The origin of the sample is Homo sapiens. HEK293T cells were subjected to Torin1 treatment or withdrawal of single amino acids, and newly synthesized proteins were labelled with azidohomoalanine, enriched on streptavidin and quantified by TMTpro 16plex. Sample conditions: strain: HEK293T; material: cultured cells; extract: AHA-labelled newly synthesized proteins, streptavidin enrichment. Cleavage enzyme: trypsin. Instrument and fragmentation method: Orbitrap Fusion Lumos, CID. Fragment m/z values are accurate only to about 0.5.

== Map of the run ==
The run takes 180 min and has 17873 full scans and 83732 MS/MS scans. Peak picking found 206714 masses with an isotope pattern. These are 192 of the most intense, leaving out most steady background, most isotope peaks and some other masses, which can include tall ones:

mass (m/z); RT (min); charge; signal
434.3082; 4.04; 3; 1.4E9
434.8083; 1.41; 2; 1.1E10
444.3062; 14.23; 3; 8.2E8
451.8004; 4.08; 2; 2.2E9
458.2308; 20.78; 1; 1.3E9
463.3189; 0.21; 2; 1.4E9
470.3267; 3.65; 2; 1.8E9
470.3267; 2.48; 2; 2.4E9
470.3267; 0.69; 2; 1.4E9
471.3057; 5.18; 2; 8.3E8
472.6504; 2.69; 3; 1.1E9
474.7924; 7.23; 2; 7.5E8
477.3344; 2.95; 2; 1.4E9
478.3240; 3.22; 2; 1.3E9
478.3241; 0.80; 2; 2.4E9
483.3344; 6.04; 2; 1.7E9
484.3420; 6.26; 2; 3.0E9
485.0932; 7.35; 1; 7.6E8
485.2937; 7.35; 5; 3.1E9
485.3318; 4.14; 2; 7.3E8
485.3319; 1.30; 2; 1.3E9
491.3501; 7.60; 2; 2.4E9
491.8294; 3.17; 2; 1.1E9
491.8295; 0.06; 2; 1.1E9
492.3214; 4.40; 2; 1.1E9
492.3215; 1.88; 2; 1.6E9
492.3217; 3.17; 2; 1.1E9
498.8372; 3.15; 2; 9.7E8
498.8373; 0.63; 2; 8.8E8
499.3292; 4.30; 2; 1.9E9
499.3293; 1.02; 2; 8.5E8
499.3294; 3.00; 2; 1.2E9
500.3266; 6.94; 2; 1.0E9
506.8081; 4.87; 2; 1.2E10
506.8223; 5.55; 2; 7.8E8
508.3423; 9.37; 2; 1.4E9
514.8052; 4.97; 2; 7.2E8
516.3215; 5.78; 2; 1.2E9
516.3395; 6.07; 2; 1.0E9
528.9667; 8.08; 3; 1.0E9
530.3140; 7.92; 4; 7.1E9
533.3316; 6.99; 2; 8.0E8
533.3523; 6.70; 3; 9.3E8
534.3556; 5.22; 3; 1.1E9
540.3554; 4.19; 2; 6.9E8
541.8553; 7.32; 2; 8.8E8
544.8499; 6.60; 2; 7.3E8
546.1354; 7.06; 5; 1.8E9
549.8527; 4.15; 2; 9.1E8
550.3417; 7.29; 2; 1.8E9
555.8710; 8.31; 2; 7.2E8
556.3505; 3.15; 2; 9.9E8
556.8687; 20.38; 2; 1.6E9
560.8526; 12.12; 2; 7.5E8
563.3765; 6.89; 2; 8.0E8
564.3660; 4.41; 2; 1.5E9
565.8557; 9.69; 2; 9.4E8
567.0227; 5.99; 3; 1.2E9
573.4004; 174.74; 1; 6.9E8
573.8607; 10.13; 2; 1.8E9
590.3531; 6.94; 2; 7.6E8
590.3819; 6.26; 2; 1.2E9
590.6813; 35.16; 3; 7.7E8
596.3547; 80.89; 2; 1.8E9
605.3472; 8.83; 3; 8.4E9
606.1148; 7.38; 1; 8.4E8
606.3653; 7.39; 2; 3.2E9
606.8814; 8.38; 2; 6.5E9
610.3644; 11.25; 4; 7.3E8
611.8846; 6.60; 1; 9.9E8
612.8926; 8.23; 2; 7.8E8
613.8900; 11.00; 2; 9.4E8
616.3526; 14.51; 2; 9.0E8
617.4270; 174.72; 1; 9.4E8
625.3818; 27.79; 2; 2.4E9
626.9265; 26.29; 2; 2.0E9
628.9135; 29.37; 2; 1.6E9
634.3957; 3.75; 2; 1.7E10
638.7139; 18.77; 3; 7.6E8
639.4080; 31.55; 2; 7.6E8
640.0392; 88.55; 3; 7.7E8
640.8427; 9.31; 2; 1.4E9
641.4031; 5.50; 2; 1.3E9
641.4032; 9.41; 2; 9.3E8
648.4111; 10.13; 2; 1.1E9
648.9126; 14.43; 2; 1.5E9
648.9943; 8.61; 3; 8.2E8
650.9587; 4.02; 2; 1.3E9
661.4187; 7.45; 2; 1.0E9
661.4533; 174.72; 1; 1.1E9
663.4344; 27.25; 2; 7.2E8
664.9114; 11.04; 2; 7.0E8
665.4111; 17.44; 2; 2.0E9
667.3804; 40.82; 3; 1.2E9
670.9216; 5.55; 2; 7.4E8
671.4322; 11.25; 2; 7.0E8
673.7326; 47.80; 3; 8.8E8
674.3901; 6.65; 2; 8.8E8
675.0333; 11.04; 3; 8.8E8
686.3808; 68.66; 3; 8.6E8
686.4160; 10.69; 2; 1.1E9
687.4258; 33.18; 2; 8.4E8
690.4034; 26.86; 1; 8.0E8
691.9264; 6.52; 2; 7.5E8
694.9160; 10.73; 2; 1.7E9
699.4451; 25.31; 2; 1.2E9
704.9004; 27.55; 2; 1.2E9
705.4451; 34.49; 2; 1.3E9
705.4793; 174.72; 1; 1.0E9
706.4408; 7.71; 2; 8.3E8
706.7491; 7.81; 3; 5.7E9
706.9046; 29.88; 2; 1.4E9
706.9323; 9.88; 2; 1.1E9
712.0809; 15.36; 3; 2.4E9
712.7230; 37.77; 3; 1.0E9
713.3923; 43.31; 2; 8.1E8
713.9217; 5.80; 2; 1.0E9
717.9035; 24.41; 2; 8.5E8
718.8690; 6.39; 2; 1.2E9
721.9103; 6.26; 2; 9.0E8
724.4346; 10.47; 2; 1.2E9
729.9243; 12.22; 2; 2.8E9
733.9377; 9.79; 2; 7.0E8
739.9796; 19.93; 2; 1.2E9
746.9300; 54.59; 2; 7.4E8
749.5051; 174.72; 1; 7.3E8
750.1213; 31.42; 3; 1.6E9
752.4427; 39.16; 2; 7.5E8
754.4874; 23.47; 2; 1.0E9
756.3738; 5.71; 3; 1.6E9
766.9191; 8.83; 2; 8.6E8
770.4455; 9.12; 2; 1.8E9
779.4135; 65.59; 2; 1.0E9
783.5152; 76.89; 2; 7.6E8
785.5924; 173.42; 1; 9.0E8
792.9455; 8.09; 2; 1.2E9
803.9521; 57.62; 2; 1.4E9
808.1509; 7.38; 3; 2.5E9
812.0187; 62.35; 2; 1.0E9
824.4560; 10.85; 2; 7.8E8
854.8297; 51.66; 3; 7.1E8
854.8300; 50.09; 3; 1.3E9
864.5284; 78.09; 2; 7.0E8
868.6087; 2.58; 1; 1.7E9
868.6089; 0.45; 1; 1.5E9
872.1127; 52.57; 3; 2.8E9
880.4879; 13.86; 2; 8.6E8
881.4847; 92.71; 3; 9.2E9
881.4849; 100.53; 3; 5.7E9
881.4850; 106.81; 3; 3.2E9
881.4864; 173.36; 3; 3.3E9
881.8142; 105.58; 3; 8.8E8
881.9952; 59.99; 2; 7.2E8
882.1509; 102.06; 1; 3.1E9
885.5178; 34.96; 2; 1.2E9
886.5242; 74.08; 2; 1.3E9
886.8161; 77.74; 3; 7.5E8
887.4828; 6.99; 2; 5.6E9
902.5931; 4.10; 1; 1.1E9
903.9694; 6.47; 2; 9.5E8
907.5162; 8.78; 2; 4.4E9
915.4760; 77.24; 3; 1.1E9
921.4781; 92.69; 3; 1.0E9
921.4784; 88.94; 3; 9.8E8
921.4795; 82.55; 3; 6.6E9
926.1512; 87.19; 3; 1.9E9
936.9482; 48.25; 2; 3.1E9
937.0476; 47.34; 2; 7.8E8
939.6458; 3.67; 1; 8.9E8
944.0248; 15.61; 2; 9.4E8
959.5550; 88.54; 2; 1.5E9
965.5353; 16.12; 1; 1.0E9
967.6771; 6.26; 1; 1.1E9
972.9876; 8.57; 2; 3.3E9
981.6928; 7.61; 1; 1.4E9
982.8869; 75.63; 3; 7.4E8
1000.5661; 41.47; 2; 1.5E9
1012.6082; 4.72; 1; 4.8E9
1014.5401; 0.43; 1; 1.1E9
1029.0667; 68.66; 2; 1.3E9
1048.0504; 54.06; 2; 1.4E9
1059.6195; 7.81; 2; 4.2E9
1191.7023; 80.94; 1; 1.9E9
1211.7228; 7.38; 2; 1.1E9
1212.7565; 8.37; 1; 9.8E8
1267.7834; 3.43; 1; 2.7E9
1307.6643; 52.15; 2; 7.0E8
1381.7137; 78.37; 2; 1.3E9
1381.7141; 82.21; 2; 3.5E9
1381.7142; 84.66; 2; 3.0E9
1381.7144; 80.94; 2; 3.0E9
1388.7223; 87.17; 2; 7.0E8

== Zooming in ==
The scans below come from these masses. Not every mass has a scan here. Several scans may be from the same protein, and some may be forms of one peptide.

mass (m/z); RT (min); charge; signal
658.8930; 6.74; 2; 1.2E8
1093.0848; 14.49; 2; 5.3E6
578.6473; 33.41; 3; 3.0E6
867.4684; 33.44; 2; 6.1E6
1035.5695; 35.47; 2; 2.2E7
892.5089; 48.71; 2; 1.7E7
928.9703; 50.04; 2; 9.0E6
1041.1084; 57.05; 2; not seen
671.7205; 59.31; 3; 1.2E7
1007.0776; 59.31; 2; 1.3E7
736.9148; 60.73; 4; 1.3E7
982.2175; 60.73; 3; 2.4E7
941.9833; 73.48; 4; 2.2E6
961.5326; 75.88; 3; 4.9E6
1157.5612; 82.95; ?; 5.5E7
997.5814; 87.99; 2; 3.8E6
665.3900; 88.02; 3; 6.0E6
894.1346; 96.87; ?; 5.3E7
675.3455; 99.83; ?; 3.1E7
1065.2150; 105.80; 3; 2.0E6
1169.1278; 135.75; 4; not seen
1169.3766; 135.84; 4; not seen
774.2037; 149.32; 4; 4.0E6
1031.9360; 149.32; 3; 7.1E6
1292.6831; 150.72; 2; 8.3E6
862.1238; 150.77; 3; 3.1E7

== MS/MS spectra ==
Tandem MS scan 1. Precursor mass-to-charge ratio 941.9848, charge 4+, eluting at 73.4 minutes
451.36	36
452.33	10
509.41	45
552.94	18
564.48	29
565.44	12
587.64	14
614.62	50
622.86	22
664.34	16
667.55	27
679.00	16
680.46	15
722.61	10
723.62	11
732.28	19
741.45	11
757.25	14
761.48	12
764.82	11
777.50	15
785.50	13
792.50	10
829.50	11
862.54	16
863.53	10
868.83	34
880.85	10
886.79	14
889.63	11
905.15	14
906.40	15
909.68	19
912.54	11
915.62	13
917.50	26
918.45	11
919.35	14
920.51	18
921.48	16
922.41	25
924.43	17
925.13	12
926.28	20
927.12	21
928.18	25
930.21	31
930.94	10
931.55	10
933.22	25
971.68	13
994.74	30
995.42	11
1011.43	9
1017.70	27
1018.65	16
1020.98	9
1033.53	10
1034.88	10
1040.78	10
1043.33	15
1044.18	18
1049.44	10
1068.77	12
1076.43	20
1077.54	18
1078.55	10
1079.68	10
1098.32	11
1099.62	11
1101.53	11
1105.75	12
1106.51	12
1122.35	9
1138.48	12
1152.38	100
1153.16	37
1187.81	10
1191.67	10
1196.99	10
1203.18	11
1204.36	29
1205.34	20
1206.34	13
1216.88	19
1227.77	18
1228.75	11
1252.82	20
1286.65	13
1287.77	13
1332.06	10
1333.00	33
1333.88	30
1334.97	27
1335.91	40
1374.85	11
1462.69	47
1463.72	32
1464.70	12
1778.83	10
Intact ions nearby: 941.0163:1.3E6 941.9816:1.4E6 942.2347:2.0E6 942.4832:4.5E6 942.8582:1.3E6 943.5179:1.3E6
Annotated peaks: 451.36 (y_1 +K(tmtpro)); 564.48 (y_2 +L); 792.50 (y_4 +EV); 920.51 (y_5 +Q); 1017.70 (y_6 +P); 509.41 (y_6^2); 1227.77 (y_8 +PL); 614.62 (y_8^2); 679.00 (y_9^2 +E); 994.74 (y_15^2); 1152.38 (y_18^2 +PAM(ox)); 1216.88 (y_19^2 +E); 1287.77 (y_21^2 +AA); 862.54 (b_5); 1191.67 (b_9); 1462.69 (b_12 +AAE); 889.63 (b_15^2 +PAM(ox)); 1374.85 (b_24^2); 452.33 (y_1 isotope); 565.44 (y_2 isotope); 863.53 (b_5 isotope); 1018.65 (y_6 isotope); 1228.75 (y_8 isotope); 1463.72 (b_12 isotope)
Possible sequences:
1) (tmtpro)-EEEGLANGSAAEPAM(ox)PNTYGVEPLPQEVLK(tmtpro), 99%

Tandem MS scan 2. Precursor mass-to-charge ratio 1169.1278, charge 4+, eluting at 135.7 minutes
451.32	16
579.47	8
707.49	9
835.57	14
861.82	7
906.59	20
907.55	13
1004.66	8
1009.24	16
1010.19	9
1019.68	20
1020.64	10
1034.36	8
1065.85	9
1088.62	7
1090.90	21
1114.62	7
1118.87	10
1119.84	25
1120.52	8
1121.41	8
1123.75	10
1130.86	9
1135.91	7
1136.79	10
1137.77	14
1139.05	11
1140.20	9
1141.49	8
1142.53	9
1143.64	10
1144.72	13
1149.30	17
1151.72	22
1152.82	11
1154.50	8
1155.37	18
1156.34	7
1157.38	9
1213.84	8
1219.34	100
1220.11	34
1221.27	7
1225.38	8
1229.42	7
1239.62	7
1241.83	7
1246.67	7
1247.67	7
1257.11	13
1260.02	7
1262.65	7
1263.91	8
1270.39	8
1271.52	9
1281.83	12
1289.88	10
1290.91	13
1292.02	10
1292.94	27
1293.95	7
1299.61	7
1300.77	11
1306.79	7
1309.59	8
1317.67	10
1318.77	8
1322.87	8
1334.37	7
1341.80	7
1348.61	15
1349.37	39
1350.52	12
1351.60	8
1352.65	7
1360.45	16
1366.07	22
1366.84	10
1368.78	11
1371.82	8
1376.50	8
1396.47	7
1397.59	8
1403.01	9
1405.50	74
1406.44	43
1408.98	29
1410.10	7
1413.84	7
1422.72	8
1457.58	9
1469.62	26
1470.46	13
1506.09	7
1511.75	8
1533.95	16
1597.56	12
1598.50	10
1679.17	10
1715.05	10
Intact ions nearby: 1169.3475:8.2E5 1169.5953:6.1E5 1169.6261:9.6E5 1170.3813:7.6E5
Annotated peaks: 451.32 (y_1 +K(tmtpro)); 579.47 (y_2 +Q); 707.49 (y_3 +Q); 835.57 (y_4 +Q); 906.59 (y_5 +A); 1019.68 (y_6 +L); 1118.87 (y_7 +V); 1246.67 (y_8 +Q); 1317.67 (y_9 +A); 1119.84 (y_16^2); 1088.62 (b_7); 1009.24 (b_14^2); 1090.90 (b_15^2 +Y); 1348.61 (b_19^2); 1405.50 (b_20^2 +I); 1469.62 (b_21^2 +Q); 1597.56 (b_23^2 +QQ); 1679.17 (b_24^2 +Y); 1300.77 (y_9-NH3); 1396.47 (b_20-H2O^2); 907.55 (y_5 isotope); 1020.64 (y_6 isotope); 1318.77 (y_9 isotope)
Possible sequences:
1) (tmtpro)-QQELTALYQMQHLQYQQFLIQQQYAQVLAQQQK(tmtpro), 99%

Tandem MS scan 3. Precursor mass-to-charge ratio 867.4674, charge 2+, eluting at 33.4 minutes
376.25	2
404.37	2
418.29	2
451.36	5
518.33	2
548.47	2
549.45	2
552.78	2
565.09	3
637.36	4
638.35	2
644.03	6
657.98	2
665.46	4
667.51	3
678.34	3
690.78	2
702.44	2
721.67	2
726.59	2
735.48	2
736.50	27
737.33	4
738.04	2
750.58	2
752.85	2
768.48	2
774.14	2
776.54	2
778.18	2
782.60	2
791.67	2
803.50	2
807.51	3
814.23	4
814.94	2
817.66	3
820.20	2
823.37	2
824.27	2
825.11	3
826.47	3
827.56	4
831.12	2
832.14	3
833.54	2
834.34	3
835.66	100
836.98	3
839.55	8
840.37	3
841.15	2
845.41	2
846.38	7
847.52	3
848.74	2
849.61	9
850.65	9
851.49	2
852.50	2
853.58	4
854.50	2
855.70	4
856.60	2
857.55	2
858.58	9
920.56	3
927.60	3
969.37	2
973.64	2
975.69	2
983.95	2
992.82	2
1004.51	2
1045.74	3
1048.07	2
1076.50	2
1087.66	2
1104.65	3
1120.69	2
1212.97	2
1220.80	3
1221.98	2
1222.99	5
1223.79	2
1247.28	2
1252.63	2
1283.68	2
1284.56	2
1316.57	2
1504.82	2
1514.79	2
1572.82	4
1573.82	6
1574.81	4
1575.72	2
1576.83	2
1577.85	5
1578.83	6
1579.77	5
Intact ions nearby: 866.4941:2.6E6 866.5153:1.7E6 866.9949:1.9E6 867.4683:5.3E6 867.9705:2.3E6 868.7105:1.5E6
Annotated peaks: 451.36 (y_1 +K(tmtpro)); 667.51 (y_3 +SE); 927.60 (y_5 +IM(ox)); 1316.57 (y_8 +MEE); 418.29 (b_1 +(tmtpro)-L); 549.45 (b_2 +M); 678.34 (b_3 +E); 807.51 (b_4 +E); 920.56 (b_5 +I); 1283.68 (b_8 +M(ox)SE); 858.58 (parent-H2O^2); 1284.56 (b_8 isotope)
Possible sequences:
1) (tmtpro)-LMEEIM(ox)SEK(tmtpro), 90%

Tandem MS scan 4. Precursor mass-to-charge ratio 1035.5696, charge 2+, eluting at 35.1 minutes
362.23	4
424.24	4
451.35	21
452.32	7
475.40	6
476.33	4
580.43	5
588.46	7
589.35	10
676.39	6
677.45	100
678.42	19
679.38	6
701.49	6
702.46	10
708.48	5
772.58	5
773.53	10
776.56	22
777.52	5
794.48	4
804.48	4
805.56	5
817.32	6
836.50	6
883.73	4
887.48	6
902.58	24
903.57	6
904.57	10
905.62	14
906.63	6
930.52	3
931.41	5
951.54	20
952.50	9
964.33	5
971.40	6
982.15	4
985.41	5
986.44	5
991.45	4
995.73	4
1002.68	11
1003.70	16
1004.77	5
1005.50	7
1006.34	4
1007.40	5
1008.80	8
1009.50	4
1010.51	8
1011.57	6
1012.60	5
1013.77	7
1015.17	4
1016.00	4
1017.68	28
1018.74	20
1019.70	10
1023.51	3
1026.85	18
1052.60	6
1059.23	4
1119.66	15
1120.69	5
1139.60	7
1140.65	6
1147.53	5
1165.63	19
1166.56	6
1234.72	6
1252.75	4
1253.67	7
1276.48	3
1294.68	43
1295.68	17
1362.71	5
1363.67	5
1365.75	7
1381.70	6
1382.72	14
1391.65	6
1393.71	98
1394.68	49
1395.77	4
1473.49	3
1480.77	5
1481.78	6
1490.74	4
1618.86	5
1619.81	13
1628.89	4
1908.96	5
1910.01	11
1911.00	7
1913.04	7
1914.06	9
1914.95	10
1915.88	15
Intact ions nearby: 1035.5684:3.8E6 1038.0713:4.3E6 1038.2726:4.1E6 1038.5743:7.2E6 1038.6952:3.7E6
Annotated peaks: 451.35 (y_1 +K(tmtpro)); 677.45 (y_3 +PE); 776.56 (y_4 +V); 905.62 (y_5 +E); 1119.66 (y_7 +TI); 1234.72 (y_8 +D); 1362.71 (y_9 +Q); 1618.86 (y_12 +GAQ); 452.32 (b_1 +(tmtpro)-F); 708.48 (b_4 +GAQ); 836.50 (b_5 +Q); 951.54 (b_6 +D); 1052.60 (b_7 +T); 1165.63 (b_8 +I); 1294.68 (b_9 +E); 1393.71 (b_10 +V); 1619.81 (b_12 +PE); 887.48 (y_5-H2O); 424.24 (a_1); 1365.75 (a_10); 1026.85 (parent-H2O^2); 678.42 (y_3 isotope); 777.52 (y_4 isotope); 906.63 (y_5 isotope); 952.50 (b_6 isotope); 1120.69 (y_7 isotope); 1166.56 (b_8 isotope); 1295.68 (b_9 isotope); 1363.67 (y_9 isotope); 1394.68 (b_10 isotope)
Possible sequences:
1) (tmtpro)-FGAQQDTIEVPEK(tmtpro), 99%

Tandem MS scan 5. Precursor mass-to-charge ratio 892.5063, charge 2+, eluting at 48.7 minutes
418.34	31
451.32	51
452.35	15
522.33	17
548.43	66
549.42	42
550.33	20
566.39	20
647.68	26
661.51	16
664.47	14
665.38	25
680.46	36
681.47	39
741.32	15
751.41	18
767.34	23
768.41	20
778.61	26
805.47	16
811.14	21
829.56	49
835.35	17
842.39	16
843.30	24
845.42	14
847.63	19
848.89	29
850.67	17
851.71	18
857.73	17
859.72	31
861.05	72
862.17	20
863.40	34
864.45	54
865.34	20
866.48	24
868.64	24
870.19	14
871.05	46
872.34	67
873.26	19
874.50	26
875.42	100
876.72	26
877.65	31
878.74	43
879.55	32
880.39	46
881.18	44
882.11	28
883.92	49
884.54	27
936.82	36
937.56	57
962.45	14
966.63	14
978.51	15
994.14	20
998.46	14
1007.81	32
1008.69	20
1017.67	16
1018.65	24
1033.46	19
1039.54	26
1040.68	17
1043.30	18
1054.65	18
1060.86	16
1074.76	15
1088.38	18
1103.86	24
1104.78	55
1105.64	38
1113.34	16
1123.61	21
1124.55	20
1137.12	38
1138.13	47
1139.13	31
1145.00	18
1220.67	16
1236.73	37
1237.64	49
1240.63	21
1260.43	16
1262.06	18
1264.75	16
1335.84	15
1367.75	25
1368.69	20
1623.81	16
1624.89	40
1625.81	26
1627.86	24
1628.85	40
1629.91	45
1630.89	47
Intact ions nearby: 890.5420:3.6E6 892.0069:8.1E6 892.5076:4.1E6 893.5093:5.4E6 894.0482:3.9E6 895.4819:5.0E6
Annotated peaks: 451.32 (y_1 +K(tmtpro)); 548.43 (y_2 +P); 661.51 (y_3 +L); 1033.46 (y_6 +EEN); 1237.64 (y_8 +FG); 418.34 (b_1 +(tmtpro)-L); 751.41 (b_4 +EFG); 880.39 (b_5 +E); 1123.61 (b_7 +EN); 1236.73 (b_8 +L); 1220.67 (y_8-NH3); 883.92 (parent-H2O^2); 452.35 (y_1 isotope)
Possible sequences:
1) (tmtpro)-LEFGEENLPK(tmtpro), 90%

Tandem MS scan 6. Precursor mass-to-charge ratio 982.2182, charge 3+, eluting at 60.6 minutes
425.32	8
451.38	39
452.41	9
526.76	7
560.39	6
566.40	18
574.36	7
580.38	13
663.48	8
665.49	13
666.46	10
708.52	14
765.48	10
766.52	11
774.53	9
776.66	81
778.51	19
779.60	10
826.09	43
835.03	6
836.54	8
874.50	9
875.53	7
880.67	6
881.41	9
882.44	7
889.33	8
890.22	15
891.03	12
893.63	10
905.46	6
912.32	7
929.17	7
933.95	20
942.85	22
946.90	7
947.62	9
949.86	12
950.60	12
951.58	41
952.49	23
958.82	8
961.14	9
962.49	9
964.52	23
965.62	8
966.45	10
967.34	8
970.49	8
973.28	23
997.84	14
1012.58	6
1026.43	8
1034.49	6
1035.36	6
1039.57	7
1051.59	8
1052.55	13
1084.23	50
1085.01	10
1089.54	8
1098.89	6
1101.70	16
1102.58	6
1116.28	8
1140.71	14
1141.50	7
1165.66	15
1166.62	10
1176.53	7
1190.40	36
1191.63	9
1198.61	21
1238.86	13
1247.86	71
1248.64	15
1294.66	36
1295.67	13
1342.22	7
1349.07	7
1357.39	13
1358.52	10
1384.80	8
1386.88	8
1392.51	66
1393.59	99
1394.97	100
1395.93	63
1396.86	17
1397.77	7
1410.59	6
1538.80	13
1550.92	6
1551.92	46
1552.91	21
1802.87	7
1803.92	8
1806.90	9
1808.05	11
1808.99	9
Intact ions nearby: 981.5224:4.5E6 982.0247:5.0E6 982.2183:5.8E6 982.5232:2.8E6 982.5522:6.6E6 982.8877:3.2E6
Against scan 4, the neutral mass is about 874.51 Da heavier. Recurring here: that scan's b_4, b_5, b_6, b_7, b_8, b_9, b_10 and y_1. Moved by the same mass: that scan's y_3 to 1551.92 (y_8 here).
Annotated peaks: 451.38 (y_1 +K(tmtpro)); 566.40 (y_2 +D); 665.49 (y_3 +V); 778.51 (y_4 +L); 893.63 (y_5 +D); 663.48 (y_6^2 +K(tmtpro)); 1551.92 (y_8 +PE); 776.66 (y_8^2); 826.09 (y_9^2 +V); 997.84 (y_12^2 +TIE); 580.38 (b_3 +(tmtpro)-FGA); 708.52 (b_4 +Q); 836.54 (b_5 +Q); 951.58 (b_6 +D); 1052.55 (b_7 +T); 526.76 (b_7^2); 1165.66 (b_8 +I); 1294.66 (b_9 +E); 1393.59 (b_10 +V); 1026.43 (b_13^2 +PEK(tmtpro)); 1084.23 (b_14^2 +D); 1140.71 (b_15^2 +L); 1190.40 (b_16^2 +V); 1247.86 (b_17^2 +D); 1034.49 (b_7-H2O); 1238.86 (b_17-H2O^2 or y_17-NH3^2); 452.41 (y_1 isotope); 779.60 (y_4 isotope); 952.49 (b_6 isotope); 1166.62 (b_8 isotope); 1295.67 (b_9 isotope); 1552.91 (y_8 isotope)
Possible sequences:
1) (tmtpro)-FGAQQDTIEVPEK(tmtpro)DLVDK(tmtpro), 99%

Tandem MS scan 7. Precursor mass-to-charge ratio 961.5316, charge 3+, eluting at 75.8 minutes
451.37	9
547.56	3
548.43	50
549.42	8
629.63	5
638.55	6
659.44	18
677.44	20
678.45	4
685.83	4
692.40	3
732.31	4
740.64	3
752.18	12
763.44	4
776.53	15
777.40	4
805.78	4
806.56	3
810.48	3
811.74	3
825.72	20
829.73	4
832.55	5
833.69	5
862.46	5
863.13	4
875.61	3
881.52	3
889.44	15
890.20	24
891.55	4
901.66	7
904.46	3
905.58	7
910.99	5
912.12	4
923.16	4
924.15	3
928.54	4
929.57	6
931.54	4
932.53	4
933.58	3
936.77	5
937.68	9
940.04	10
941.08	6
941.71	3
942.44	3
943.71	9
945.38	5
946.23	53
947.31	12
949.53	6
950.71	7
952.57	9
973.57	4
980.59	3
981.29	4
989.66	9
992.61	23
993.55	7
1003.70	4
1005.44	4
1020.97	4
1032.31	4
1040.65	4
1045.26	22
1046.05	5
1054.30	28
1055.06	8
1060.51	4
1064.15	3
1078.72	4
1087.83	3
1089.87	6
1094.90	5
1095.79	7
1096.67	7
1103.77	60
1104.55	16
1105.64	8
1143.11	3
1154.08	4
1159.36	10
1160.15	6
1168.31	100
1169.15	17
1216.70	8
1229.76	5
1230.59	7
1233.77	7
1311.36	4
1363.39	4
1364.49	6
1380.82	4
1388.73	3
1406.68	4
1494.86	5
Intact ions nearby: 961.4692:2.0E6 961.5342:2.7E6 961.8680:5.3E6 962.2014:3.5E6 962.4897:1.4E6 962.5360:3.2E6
Annotated peaks: 451.37 (y_1 +K(tmtpro)); 548.43 (y_2 +P); 677.44 (y_3 +E); 776.53 (y_4 +V); 905.58 (y_5 +E); 992.61 (y_6 +S); 1233.77 (y_8 +QI); 1380.82 (y_9 +F); 1494.86 (y_10 +N); 810.48 (b_5); 973.57 (b_6 +Y); 1388.73 (b_10); 752.18 (b_11^2 +N); 825.72 (b_12^2 +F); 889.44 (b_13^2 +Q); 946.23 (b_14^2 +I); 989.66 (b_15^2 +S); 1054.30 (b_16^2 +E); 1103.77 (b_17^2 +V); 1168.31 (b_18^2 +E); 659.44 (y_3-H2O); 1045.26 (b_16-H2O^2); 1159.36 (b_18-H2O^2); 549.42 (y_2 isotope); 678.45 (y_3 isotope); 777.40 (y_4 isotope); 993.55 (y_6 isotope)
Possible sequences:
1) (tmtpro)-AALHLYSNTLNFQISEVEPK(tmtpro), 99%

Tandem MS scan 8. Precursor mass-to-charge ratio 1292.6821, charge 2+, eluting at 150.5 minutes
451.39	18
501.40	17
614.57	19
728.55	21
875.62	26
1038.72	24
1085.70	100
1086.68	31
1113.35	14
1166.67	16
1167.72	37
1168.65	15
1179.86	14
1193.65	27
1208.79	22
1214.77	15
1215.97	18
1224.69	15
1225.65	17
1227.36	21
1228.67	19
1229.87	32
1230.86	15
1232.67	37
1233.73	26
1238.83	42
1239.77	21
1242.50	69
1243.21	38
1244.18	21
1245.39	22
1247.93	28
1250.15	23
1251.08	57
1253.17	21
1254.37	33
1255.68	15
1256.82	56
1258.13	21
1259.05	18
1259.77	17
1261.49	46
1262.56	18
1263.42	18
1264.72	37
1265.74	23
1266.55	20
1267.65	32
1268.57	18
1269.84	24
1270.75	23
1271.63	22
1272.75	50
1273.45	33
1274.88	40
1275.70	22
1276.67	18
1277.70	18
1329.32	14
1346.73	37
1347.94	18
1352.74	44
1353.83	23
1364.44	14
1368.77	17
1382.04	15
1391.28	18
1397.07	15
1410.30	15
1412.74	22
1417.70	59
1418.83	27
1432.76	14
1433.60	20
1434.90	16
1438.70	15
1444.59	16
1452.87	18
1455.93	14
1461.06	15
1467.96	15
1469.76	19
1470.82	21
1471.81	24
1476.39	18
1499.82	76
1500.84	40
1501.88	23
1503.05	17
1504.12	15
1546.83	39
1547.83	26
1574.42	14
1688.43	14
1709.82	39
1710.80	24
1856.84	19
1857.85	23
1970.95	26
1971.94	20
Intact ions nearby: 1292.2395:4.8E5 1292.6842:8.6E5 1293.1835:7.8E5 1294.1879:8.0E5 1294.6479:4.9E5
Annotated peaks: 1085.70 (y_10); 1232.67 (y_11 +F); 1346.73 (y_12 +N); 1417.70 (y_13 +A); 1546.83 (y_14 +E); 1709.82 (y_15 +Y); 1856.84 (y_16 +F); 1970.95 (y_17 +N); 501.40 (b_2 +(tmtpro)-PV); 614.57 (b_3 +L); 728.55 (b_4 +N); 875.62 (b_5 +F); 1038.72 (b_6 +Y); 1167.72 (b_7 +E); 1238.83 (b_8 +A); 1352.74 (b_9 +N); 1499.82 (b_10 +F); 1471.81 (a_10); 1086.68 (y_10 isotope); 1168.65 (b_7 isotope); 1233.73 (y_11 isotope); 1239.77 (b_8 isotope); 1353.83 (b_9 isotope); 1418.83 (y_13 isotope); 1500.84 (b_10 isotope); 1547.83 (y_14 isotope); 1710.80 (y_15 isotope); 1857.85 (y_16 isotope); 1971.94 (y_17 isotope)
Possible sequences:
1) (tmtpro)-PVLNFYEANFPANVMDVIAR, 90%

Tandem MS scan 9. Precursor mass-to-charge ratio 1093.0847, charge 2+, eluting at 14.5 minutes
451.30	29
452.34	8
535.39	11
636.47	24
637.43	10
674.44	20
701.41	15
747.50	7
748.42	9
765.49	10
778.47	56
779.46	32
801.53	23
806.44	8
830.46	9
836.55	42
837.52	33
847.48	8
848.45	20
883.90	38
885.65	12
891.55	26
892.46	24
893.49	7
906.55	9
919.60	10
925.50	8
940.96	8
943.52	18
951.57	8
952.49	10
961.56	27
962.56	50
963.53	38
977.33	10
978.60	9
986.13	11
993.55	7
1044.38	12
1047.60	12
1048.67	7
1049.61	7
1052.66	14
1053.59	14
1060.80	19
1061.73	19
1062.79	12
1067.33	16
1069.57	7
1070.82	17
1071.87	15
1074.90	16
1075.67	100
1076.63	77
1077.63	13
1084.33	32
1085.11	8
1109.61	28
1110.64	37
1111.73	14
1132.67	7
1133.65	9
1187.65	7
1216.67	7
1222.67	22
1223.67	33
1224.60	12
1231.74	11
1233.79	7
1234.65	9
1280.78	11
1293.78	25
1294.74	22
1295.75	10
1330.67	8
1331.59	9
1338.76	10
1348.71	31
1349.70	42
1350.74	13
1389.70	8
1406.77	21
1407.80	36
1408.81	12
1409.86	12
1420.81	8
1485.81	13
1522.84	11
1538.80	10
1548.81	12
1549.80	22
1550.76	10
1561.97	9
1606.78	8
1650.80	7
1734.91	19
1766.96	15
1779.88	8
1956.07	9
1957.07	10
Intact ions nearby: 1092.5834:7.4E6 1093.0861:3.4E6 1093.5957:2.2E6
Annotated peaks: 451.30 (y_1 +K(tmtpro)); 636.47 (y_3 +GQ); 765.49 (y_4 +E); 836.55 (y_5 +A); 951.57 (y_6 +D); 1052.66 (y_7 +T); 1109.61 (y_8 +G); 1222.67 (y_9 +L); 1293.78 (y_10 +A); 1406.77 (y_11 +L); 535.39 (b_2 +(tmtpro)-TE); 778.47 (b_4 +QD); 891.55 (b_5 +L); 962.56 (b_6 +A); 1075.67 (b_7 +L); 1132.67 (b_8 +G); 1233.79 (b_9 +T); 1348.71 (b_10 +D); 1548.81 (b_12 +AE); 747.50 (y_4-H2O); 1389.70 (y_11-NH3); 1216.67 (b_9-NH3); 1330.67 (b_10-H2O); 452.34 (y_1 isotope); 637.43 (y_3 isotope); 779.46 (b_4 isotope); 963.53 (b_6 isotope); 1076.63 (b_7 isotope); 1294.74 (y_10 isotope)
Possible sequences:
1) (tmtpro)-TEQDLALGTDAEGQK(tmtpro) picked at isotope +1, 90%

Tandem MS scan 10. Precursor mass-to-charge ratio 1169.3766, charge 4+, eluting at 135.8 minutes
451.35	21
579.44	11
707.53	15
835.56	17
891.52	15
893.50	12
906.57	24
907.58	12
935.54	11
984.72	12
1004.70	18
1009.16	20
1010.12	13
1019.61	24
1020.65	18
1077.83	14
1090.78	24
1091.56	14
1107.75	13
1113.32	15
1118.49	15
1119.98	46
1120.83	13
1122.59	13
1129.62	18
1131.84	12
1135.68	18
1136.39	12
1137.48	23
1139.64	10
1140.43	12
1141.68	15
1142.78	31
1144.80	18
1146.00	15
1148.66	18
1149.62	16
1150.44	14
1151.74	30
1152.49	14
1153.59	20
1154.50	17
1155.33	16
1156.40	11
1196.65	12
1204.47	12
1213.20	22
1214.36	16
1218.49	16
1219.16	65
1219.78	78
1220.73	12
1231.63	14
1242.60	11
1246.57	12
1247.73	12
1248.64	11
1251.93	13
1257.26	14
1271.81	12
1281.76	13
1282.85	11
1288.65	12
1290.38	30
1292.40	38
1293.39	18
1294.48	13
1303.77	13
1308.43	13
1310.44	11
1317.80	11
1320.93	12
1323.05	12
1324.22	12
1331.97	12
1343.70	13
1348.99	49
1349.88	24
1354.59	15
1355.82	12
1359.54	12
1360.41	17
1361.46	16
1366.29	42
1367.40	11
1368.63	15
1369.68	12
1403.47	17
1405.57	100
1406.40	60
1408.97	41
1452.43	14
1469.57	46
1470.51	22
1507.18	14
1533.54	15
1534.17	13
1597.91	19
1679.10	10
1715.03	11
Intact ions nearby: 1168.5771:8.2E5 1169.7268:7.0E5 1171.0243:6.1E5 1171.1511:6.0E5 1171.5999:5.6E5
Annotated peaks: 451.35 (y_1 +K(tmtpro)); 579.44 (y_2 +Q); 707.53 (y_3 +Q); 835.56 (y_4 +Q); 906.57 (y_5 +A); 1019.61 (y_6 +L); 1246.57 (y_8 +QV); 1317.80 (y_9 +A); 1119.98 (y_16^2); 1247.73 (y_18^2 +QQ); 1009.16 (b_14^2); 1090.78 (b_15^2 +Y); 1292.40 (b_18^2 +QQF); 1348.99 (b_19^2 +L); 1405.57 (b_20^2 +I); 1469.57 (b_21^2 +Q); 1533.54 (b_22^2 +Q); 1679.10 (b_24^2 +QY); 907.58 (y_5 isotope); 1020.65 (y_6 isotope)
Possible sequences:
1) (tmtpro)-QQELTALYQMQHLQYQQFLIQQQYAQVLAQQQK(tmtpro) picked at isotope +1, 20%
2) (tmtpro)-QQELTALYQMQHLQYQQ(deam)FLIQQQYAQVLAQQQK(tmtpro), 15%
3) (tmtpro)-Q(deam)QELTALYQMQHLQYQQFLIQQQYAQVLAQQQK(tmtpro), 10%
4) (tmtpro)-QQELTALYQMQHLQYQ(deam)QFLIQQQYAQVLAQQQK(tmtpro), 10%

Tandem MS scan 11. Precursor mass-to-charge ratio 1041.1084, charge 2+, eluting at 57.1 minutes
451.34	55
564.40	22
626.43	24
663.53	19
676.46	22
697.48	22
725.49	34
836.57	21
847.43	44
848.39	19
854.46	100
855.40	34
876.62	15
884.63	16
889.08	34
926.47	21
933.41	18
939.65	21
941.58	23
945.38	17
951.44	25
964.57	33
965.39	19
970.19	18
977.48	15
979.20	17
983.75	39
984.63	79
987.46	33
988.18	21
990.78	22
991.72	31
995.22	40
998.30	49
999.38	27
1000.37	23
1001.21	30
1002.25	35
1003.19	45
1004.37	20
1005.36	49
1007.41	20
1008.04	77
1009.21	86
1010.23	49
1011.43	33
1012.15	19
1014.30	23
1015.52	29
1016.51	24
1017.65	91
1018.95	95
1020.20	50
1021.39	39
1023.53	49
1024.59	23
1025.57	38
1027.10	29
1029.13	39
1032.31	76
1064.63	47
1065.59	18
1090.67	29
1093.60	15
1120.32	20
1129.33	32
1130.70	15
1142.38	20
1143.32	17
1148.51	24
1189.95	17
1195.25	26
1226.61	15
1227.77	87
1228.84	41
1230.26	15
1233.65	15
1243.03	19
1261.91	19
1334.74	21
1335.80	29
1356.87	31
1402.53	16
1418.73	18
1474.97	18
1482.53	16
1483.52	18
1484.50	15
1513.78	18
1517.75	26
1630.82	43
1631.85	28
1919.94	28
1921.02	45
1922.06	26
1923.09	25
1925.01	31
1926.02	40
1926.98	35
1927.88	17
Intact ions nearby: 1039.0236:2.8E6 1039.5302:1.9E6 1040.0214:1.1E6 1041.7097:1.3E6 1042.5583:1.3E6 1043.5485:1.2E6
Relative to scan 1, this peptide measures about 1683.71 Da lighter. Recurring here: scan 1's y_1, y_2, y_6 and y_8.
Annotated peaks: 451.34 (y_1 +K(tmtpro)); 564.40 (y_2 +L); 663.53 (y_3 +V); 1017.65 (y_6 +PQE); 1130.70 (y_7 +L); 1227.77 (y_8 +P); 1356.87 (y_9 +E); 626.43 (b_3 +(tmtpro)-TYG); 725.49 (b_4 +V); 854.46 (b_5 +E); 951.44 (b_6 +P); 1064.63 (b_7 +L); 1418.73 (b_10 +PQE); 1517.75 (b_11 +V); 1630.82 (b_12 +L); 933.41 (b_6-H2O); 697.48 (a_4); 1032.31 (parent-H2O^2); 855.40 (b_5 isotope); 1065.59 (b_7 isotope); 1228.84 (y_8 isotope); 1631.85 (b_12 isotope)
Possible sequences:
1) (tmtpro)-TYGVEPLPQEVLK(tmtpro), 99%

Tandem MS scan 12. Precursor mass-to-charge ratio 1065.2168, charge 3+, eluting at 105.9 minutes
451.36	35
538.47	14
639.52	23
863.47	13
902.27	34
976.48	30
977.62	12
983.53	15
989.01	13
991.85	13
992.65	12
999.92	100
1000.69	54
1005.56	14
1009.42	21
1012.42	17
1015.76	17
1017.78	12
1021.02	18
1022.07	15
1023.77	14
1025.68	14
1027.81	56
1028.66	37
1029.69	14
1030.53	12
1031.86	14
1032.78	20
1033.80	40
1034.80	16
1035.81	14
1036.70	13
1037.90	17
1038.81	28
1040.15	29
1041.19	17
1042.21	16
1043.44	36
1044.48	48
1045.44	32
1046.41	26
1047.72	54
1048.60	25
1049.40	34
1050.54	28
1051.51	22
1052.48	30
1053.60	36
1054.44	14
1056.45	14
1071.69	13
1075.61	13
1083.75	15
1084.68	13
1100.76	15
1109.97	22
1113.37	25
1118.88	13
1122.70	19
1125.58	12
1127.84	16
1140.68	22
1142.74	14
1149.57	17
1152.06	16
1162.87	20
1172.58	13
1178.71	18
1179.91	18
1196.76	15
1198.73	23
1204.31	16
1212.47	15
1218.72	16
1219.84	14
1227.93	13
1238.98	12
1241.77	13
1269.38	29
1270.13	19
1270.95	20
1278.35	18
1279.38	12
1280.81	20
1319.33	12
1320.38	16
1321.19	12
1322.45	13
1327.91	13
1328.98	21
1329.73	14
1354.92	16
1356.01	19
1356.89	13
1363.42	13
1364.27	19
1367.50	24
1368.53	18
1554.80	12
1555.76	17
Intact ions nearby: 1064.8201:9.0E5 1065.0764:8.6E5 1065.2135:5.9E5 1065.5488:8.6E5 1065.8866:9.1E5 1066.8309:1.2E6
Annotated peaks: 451.36 (y_1 +K(tmtpro)); 538.47 (y_2 +S); 639.52 (y_3 +T); 1140.68 (y_8); 863.47 (b_5); 976.48 (b_6 +L); 1127.84 (b_18^2); 1278.35 (b_21^2 +STL); 1328.98 (b_22^2 +T); 1122.70 (y_8-H2O); 1027.81 (b_16^2 or y_7); 977.62 (b_6 isotope)
Possible sequences:
1) (tmtpro)-EDSNILSFDSDGNQNILSSTLTSK(tmtpro), 90%

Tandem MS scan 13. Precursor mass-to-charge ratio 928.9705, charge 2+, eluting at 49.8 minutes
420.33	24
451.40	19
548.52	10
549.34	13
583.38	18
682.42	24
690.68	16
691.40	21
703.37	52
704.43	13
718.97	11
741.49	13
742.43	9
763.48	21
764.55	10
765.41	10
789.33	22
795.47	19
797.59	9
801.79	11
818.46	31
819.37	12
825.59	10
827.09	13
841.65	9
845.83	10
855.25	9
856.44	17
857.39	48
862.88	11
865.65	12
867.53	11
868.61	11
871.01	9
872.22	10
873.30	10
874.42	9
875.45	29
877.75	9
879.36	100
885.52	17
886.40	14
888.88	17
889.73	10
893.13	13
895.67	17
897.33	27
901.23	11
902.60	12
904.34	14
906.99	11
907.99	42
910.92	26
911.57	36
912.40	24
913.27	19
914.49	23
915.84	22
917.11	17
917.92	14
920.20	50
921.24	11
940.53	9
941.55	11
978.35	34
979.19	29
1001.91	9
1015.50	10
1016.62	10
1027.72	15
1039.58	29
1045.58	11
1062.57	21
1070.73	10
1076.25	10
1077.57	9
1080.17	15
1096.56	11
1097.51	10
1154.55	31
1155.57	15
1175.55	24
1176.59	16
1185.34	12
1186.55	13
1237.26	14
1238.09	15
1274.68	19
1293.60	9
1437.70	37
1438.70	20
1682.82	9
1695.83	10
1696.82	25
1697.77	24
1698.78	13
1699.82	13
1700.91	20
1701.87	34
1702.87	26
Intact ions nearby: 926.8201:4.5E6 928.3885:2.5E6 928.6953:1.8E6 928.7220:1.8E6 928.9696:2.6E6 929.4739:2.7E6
Annotated peaks: 703.37 (y_6); 818.46 (y_7 +D); 1062.57 (y_9 +ED); 1175.55 (y_10 +I); 1274.68 (y_11 +V); 1437.70 (y_12 +Y); 420.33 (b_1 +(tmtpro)-D); 583.38 (b_2 +Y); 682.42 (b_3 +V); 795.47 (b_4 +I); 1039.58 (b_6 +ED); 1154.55 (b_7 +D); 1682.82 (b_12); 920.20 (parent-H2O^2); 704.43 (y_6 isotope); 819.37 (y_7 isotope); 1155.57 (b_7 isotope); 1176.59 (y_10 isotope); 1438.70 (y_12 isotope)
Possible sequences:
1) (tmtpro)-DYVIEDDVNMAIR, 99%

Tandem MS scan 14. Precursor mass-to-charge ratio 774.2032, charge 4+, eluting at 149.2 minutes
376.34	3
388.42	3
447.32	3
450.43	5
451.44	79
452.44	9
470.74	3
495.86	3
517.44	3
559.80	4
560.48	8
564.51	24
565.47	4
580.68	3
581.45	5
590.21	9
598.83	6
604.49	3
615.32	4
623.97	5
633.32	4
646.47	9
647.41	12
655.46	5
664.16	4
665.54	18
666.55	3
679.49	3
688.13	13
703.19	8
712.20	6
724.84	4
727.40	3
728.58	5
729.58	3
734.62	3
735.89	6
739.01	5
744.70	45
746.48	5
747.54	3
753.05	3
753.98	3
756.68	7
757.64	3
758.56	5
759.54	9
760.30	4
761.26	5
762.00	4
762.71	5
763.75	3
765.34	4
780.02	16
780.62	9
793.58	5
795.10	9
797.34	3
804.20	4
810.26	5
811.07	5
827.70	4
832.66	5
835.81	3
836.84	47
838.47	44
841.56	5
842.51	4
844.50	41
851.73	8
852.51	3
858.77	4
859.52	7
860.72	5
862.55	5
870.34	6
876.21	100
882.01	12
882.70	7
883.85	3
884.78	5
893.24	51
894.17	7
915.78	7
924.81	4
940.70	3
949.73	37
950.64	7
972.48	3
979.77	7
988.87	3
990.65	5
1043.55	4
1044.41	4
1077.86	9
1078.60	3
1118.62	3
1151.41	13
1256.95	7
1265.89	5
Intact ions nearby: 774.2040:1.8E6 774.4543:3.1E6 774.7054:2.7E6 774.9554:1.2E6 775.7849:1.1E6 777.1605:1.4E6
Annotated peaks: 451.44 (y_1 +K(tmtpro)); 564.51 (y_2 +L); 665.54 (y_3 +T); 793.58 (y_4 +Q); 940.70 (y_5 +F); 376.34 (b_1 +(tmtpro)-A); 447.32 (b_2 +A); 560.48 (b_3 +L); 647.41 (b_4 +S); 734.62 (b_5 +S); 862.55 (b_6 +Q); 990.65 (b_7 +Q); 1118.62 (b_8 +Q); 688.13 (b_10^2 +QQ); 744.70 (b_11^2 +L); 780.02 (b_12^2 +A); 836.84 (b_13^2 +L); 893.24 (b_14^2 +L); 949.73 (b_15^2 +L); 1077.86 (b_17^2 +QQ); 1151.41 (b_18^2 +F); 795.10 (y_11-H2O^2); 851.73 (y_12-H2O^2); 452.44 (y_1 isotope); 565.47 (y_2 isotope); 666.55 (y_3 isotope)
Possible sequences:
1) (tmtpro)-AALSSQQQQQLALLLQQFQTLK(tmtpro), 99%

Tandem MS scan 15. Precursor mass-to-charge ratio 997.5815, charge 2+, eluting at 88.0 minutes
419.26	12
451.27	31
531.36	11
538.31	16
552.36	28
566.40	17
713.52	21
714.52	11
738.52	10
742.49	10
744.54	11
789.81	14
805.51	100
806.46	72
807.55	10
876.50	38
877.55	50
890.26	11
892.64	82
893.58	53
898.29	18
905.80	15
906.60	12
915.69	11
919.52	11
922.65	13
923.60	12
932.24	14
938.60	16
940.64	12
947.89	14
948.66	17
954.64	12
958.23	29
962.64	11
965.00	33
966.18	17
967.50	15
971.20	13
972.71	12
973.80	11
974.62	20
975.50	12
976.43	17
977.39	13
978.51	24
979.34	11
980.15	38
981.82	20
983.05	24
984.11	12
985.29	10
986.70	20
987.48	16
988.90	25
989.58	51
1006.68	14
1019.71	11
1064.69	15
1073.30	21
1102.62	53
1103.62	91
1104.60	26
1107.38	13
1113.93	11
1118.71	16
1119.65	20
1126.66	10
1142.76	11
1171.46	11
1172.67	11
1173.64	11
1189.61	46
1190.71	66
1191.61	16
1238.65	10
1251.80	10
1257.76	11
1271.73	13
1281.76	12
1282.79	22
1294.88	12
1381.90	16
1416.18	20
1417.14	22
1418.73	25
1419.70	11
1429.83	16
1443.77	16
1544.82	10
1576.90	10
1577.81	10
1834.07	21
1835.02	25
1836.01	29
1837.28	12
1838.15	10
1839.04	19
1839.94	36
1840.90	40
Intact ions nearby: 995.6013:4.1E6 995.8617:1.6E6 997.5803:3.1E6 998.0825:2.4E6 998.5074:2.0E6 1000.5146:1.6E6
Annotated peaks: 451.27 (y_1 +K(tmtpro)); 552.36 (y_2 +T); 805.51 (y_5 +PGV); 892.64 (y_6 +S); 1118.71 (y_8 +II); 1281.76 (y_9 +Y); 419.26 (b_1 +(tmtpro)-N); 566.40 (b_2 +F); 713.52 (b_3 +F); 876.50 (b_4 +Y); 989.58 (b_5 +I); 1102.62 (b_6 +I); 1189.61 (b_7 +S); 538.31 (a_2); 714.52 (b_3 isotope); 893.58 (y_6 isotope)
Possible sequences:
1) (tmtpro)-NFFYIISPGVTK(tmtpro), 99%

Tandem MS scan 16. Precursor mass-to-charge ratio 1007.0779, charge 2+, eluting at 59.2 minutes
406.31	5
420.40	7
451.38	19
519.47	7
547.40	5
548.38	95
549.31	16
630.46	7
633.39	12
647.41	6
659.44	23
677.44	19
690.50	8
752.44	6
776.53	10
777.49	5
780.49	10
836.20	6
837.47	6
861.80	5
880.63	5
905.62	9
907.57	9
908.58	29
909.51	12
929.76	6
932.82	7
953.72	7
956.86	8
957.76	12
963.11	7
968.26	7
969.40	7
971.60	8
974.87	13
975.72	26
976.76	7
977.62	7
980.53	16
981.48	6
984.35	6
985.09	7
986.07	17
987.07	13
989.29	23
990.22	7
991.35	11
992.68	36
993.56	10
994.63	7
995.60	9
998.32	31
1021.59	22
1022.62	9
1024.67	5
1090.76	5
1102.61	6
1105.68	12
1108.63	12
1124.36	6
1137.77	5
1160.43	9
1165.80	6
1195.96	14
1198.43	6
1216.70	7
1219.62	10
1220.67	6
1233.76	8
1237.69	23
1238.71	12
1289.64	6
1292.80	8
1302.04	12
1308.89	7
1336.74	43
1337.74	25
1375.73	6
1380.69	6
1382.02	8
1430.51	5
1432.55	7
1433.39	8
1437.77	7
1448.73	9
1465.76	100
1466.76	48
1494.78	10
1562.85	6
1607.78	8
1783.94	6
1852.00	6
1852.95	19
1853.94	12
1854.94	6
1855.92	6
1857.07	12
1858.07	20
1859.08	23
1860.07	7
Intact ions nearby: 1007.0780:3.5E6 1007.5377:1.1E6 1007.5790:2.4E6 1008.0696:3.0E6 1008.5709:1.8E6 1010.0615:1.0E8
Against scan 7, the neutral mass is about 869.43 Da lighter. Recurring here: scan 7's y_2, y_3, y_4, y_5, y_6, y_8, y_9 and y_10. Shifted by that mass: that scan's b_10 to 519.47 (b_2 here).
Annotated peaks: 451.38 (y_1 +K(tmtpro)); 548.38 (y_2 +P); 677.44 (y_3 +E); 776.53 (y_4 +V); 905.62 (y_5 +E); 992.68 (y_6 +S); 1105.68 (y_7 +I); 1233.76 (y_8 +Q); 1380.69 (y_9 +F); 1494.78 (y_10 +N); 1607.78 (y_11 +L); 406.31 (b_1 +(tmtpro)-T); 519.47 (b_2 +L); 633.39 (b_3 +N); 780.49 (b_4 +F); 908.58 (b_5 +Q); 1021.59 (b_6 +I); 1108.63 (b_7 +S); 1237.69 (b_8 +E); 1336.74 (b_9 +V); 1465.76 (b_10 +E); 1562.85 (b_11 +P); 659.44 (y_3-H2O); 1216.70 (y_8-NH3); 1090.76 (b_7-H2O); 1219.62 (b_8-H2O); 1448.73 (b_10-NH3); 752.44 (a_4); 880.63 (a_5); 1437.77 (a_10); 998.32 (parent-H2O^2); 549.31 (y_2 isotope); 777.49 (y_4 isotope); 909.51 (b_5 isotope); 993.56 (y_6 isotope); 1022.62 (b_6 isotope); 1238.71 (b_8 isotope); 1337.74 (b_9 isotope); 1466.76 (b_10 isotope)
Possible sequences:
1) (tmtpro)-TLNFQISEVEPK(tmtpro), 99%

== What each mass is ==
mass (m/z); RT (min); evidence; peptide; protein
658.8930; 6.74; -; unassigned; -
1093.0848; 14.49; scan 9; (tmtpro)-TEQDLALGTDAEGQK(tmtpro) picked at isotope +1; STXBP3
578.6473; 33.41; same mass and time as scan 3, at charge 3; (tmtpro)-LMEEIM(ox)SEK(tmtpro); DDX5
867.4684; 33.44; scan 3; (tmtpro)-LMEEIM(ox)SEK(tmtpro); DDX5
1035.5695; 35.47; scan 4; (tmtpro)-FGAQQDTIEVPEK(tmtpro); MCM2
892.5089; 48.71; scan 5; (tmtpro)-LEFGEENLPK(tmtpro); AKAP9
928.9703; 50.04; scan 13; (tmtpro)-DYVIEDDVNMAIR; MCM2
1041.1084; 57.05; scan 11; (tmtpro)-TYGVEPLPQEVLK(tmtpro); MCM2
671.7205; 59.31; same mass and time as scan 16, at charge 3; (tmtpro)-TLNFQISEVEPK(tmtpro); NAA10 (or a close relative)
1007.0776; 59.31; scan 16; (tmtpro)-TLNFQISEVEPK(tmtpro); NAA10 (or a close relative)
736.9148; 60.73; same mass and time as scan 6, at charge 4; (tmtpro)-FGAQQDTIEVPEK(tmtpro)DLVDK(tmtpro); MCM2
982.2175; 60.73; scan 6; (tmtpro)-FGAQQDTIEVPEK(tmtpro)DLVDK(tmtpro); MCM2
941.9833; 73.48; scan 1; (tmtpro)-EEEGLANGSAAEPAM(ox)PNTYGVEPLPQEVLK(tmtpro); MCM2
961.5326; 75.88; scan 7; (tmtpro)-AALHLYSNTLNFQISEVEPK(tmtpro); NAA10
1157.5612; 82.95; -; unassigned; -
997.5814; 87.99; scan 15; (tmtpro)-NFFYIISPGVTK(tmtpro); GALNT1
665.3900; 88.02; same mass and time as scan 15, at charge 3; (tmtpro)-NFFYIISPGVTK(tmtpro); GALNT1
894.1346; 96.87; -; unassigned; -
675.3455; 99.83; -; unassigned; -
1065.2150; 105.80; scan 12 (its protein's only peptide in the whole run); (tmtpro)-EDSNILSFDSDGNQNILSSTLTSK(tmtpro); BLTP3B (rests on one peptide)
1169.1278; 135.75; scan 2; (tmtpro)-QQELTALYQMQHLQYQQFLIQQQYAQVLAQQQK(tmtpro); GIGYF2
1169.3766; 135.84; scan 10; (tmtpro)-QQELTALYQMQHLQYQQFLIQQQYAQVLAQQQK(tmtpro) picked at isotope +1 (only a guess); GIGYF2, if the peptide is right
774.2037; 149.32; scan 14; (tmtpro)-AALSSQQQQQLALLLQQFQTLK(tmtpro); GIGYF2
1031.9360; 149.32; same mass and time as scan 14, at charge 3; (tmtpro)-AALSSQQQQQLALLLQQFQTLK(tmtpro); GIGYF2
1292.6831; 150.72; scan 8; (tmtpro)-PVLNFYEANFPANVMDVIAR; DDX5
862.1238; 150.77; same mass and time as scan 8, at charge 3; (tmtpro)-PVLNFYEANFPANVMDVIAR; DDX5

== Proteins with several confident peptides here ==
- Scans 1, 4, 6, 11 and 13: 5 peptides of DNA replication licensing factor MCM2 (MCM2, P49736). These scans cover residues 692-721, 784-796 and 851-868 of its 904 residues.
- Scans 2 and 14: 2 peptides of GRB10-interacting GYF protein 2 (GIGYF2, Q6Y7W6). These scans cover residues 613-667 of its 1299 residues. Scan 10 may belong here too.
- Scans 3 and 8: 2 peptides of Probable ATP-dependent RNA helicase DDX5 (DDX5, P17844). These scans cover residues 92-111 and 332-340 of its 614 residues.
- Scans 7 and 16: 2 peptides of N-alpha-acetyltransferase 10 (NAA10, P41227). These scans cover residues 117-136 of its 235 residues. 1 of the peptides could also come from a close relative.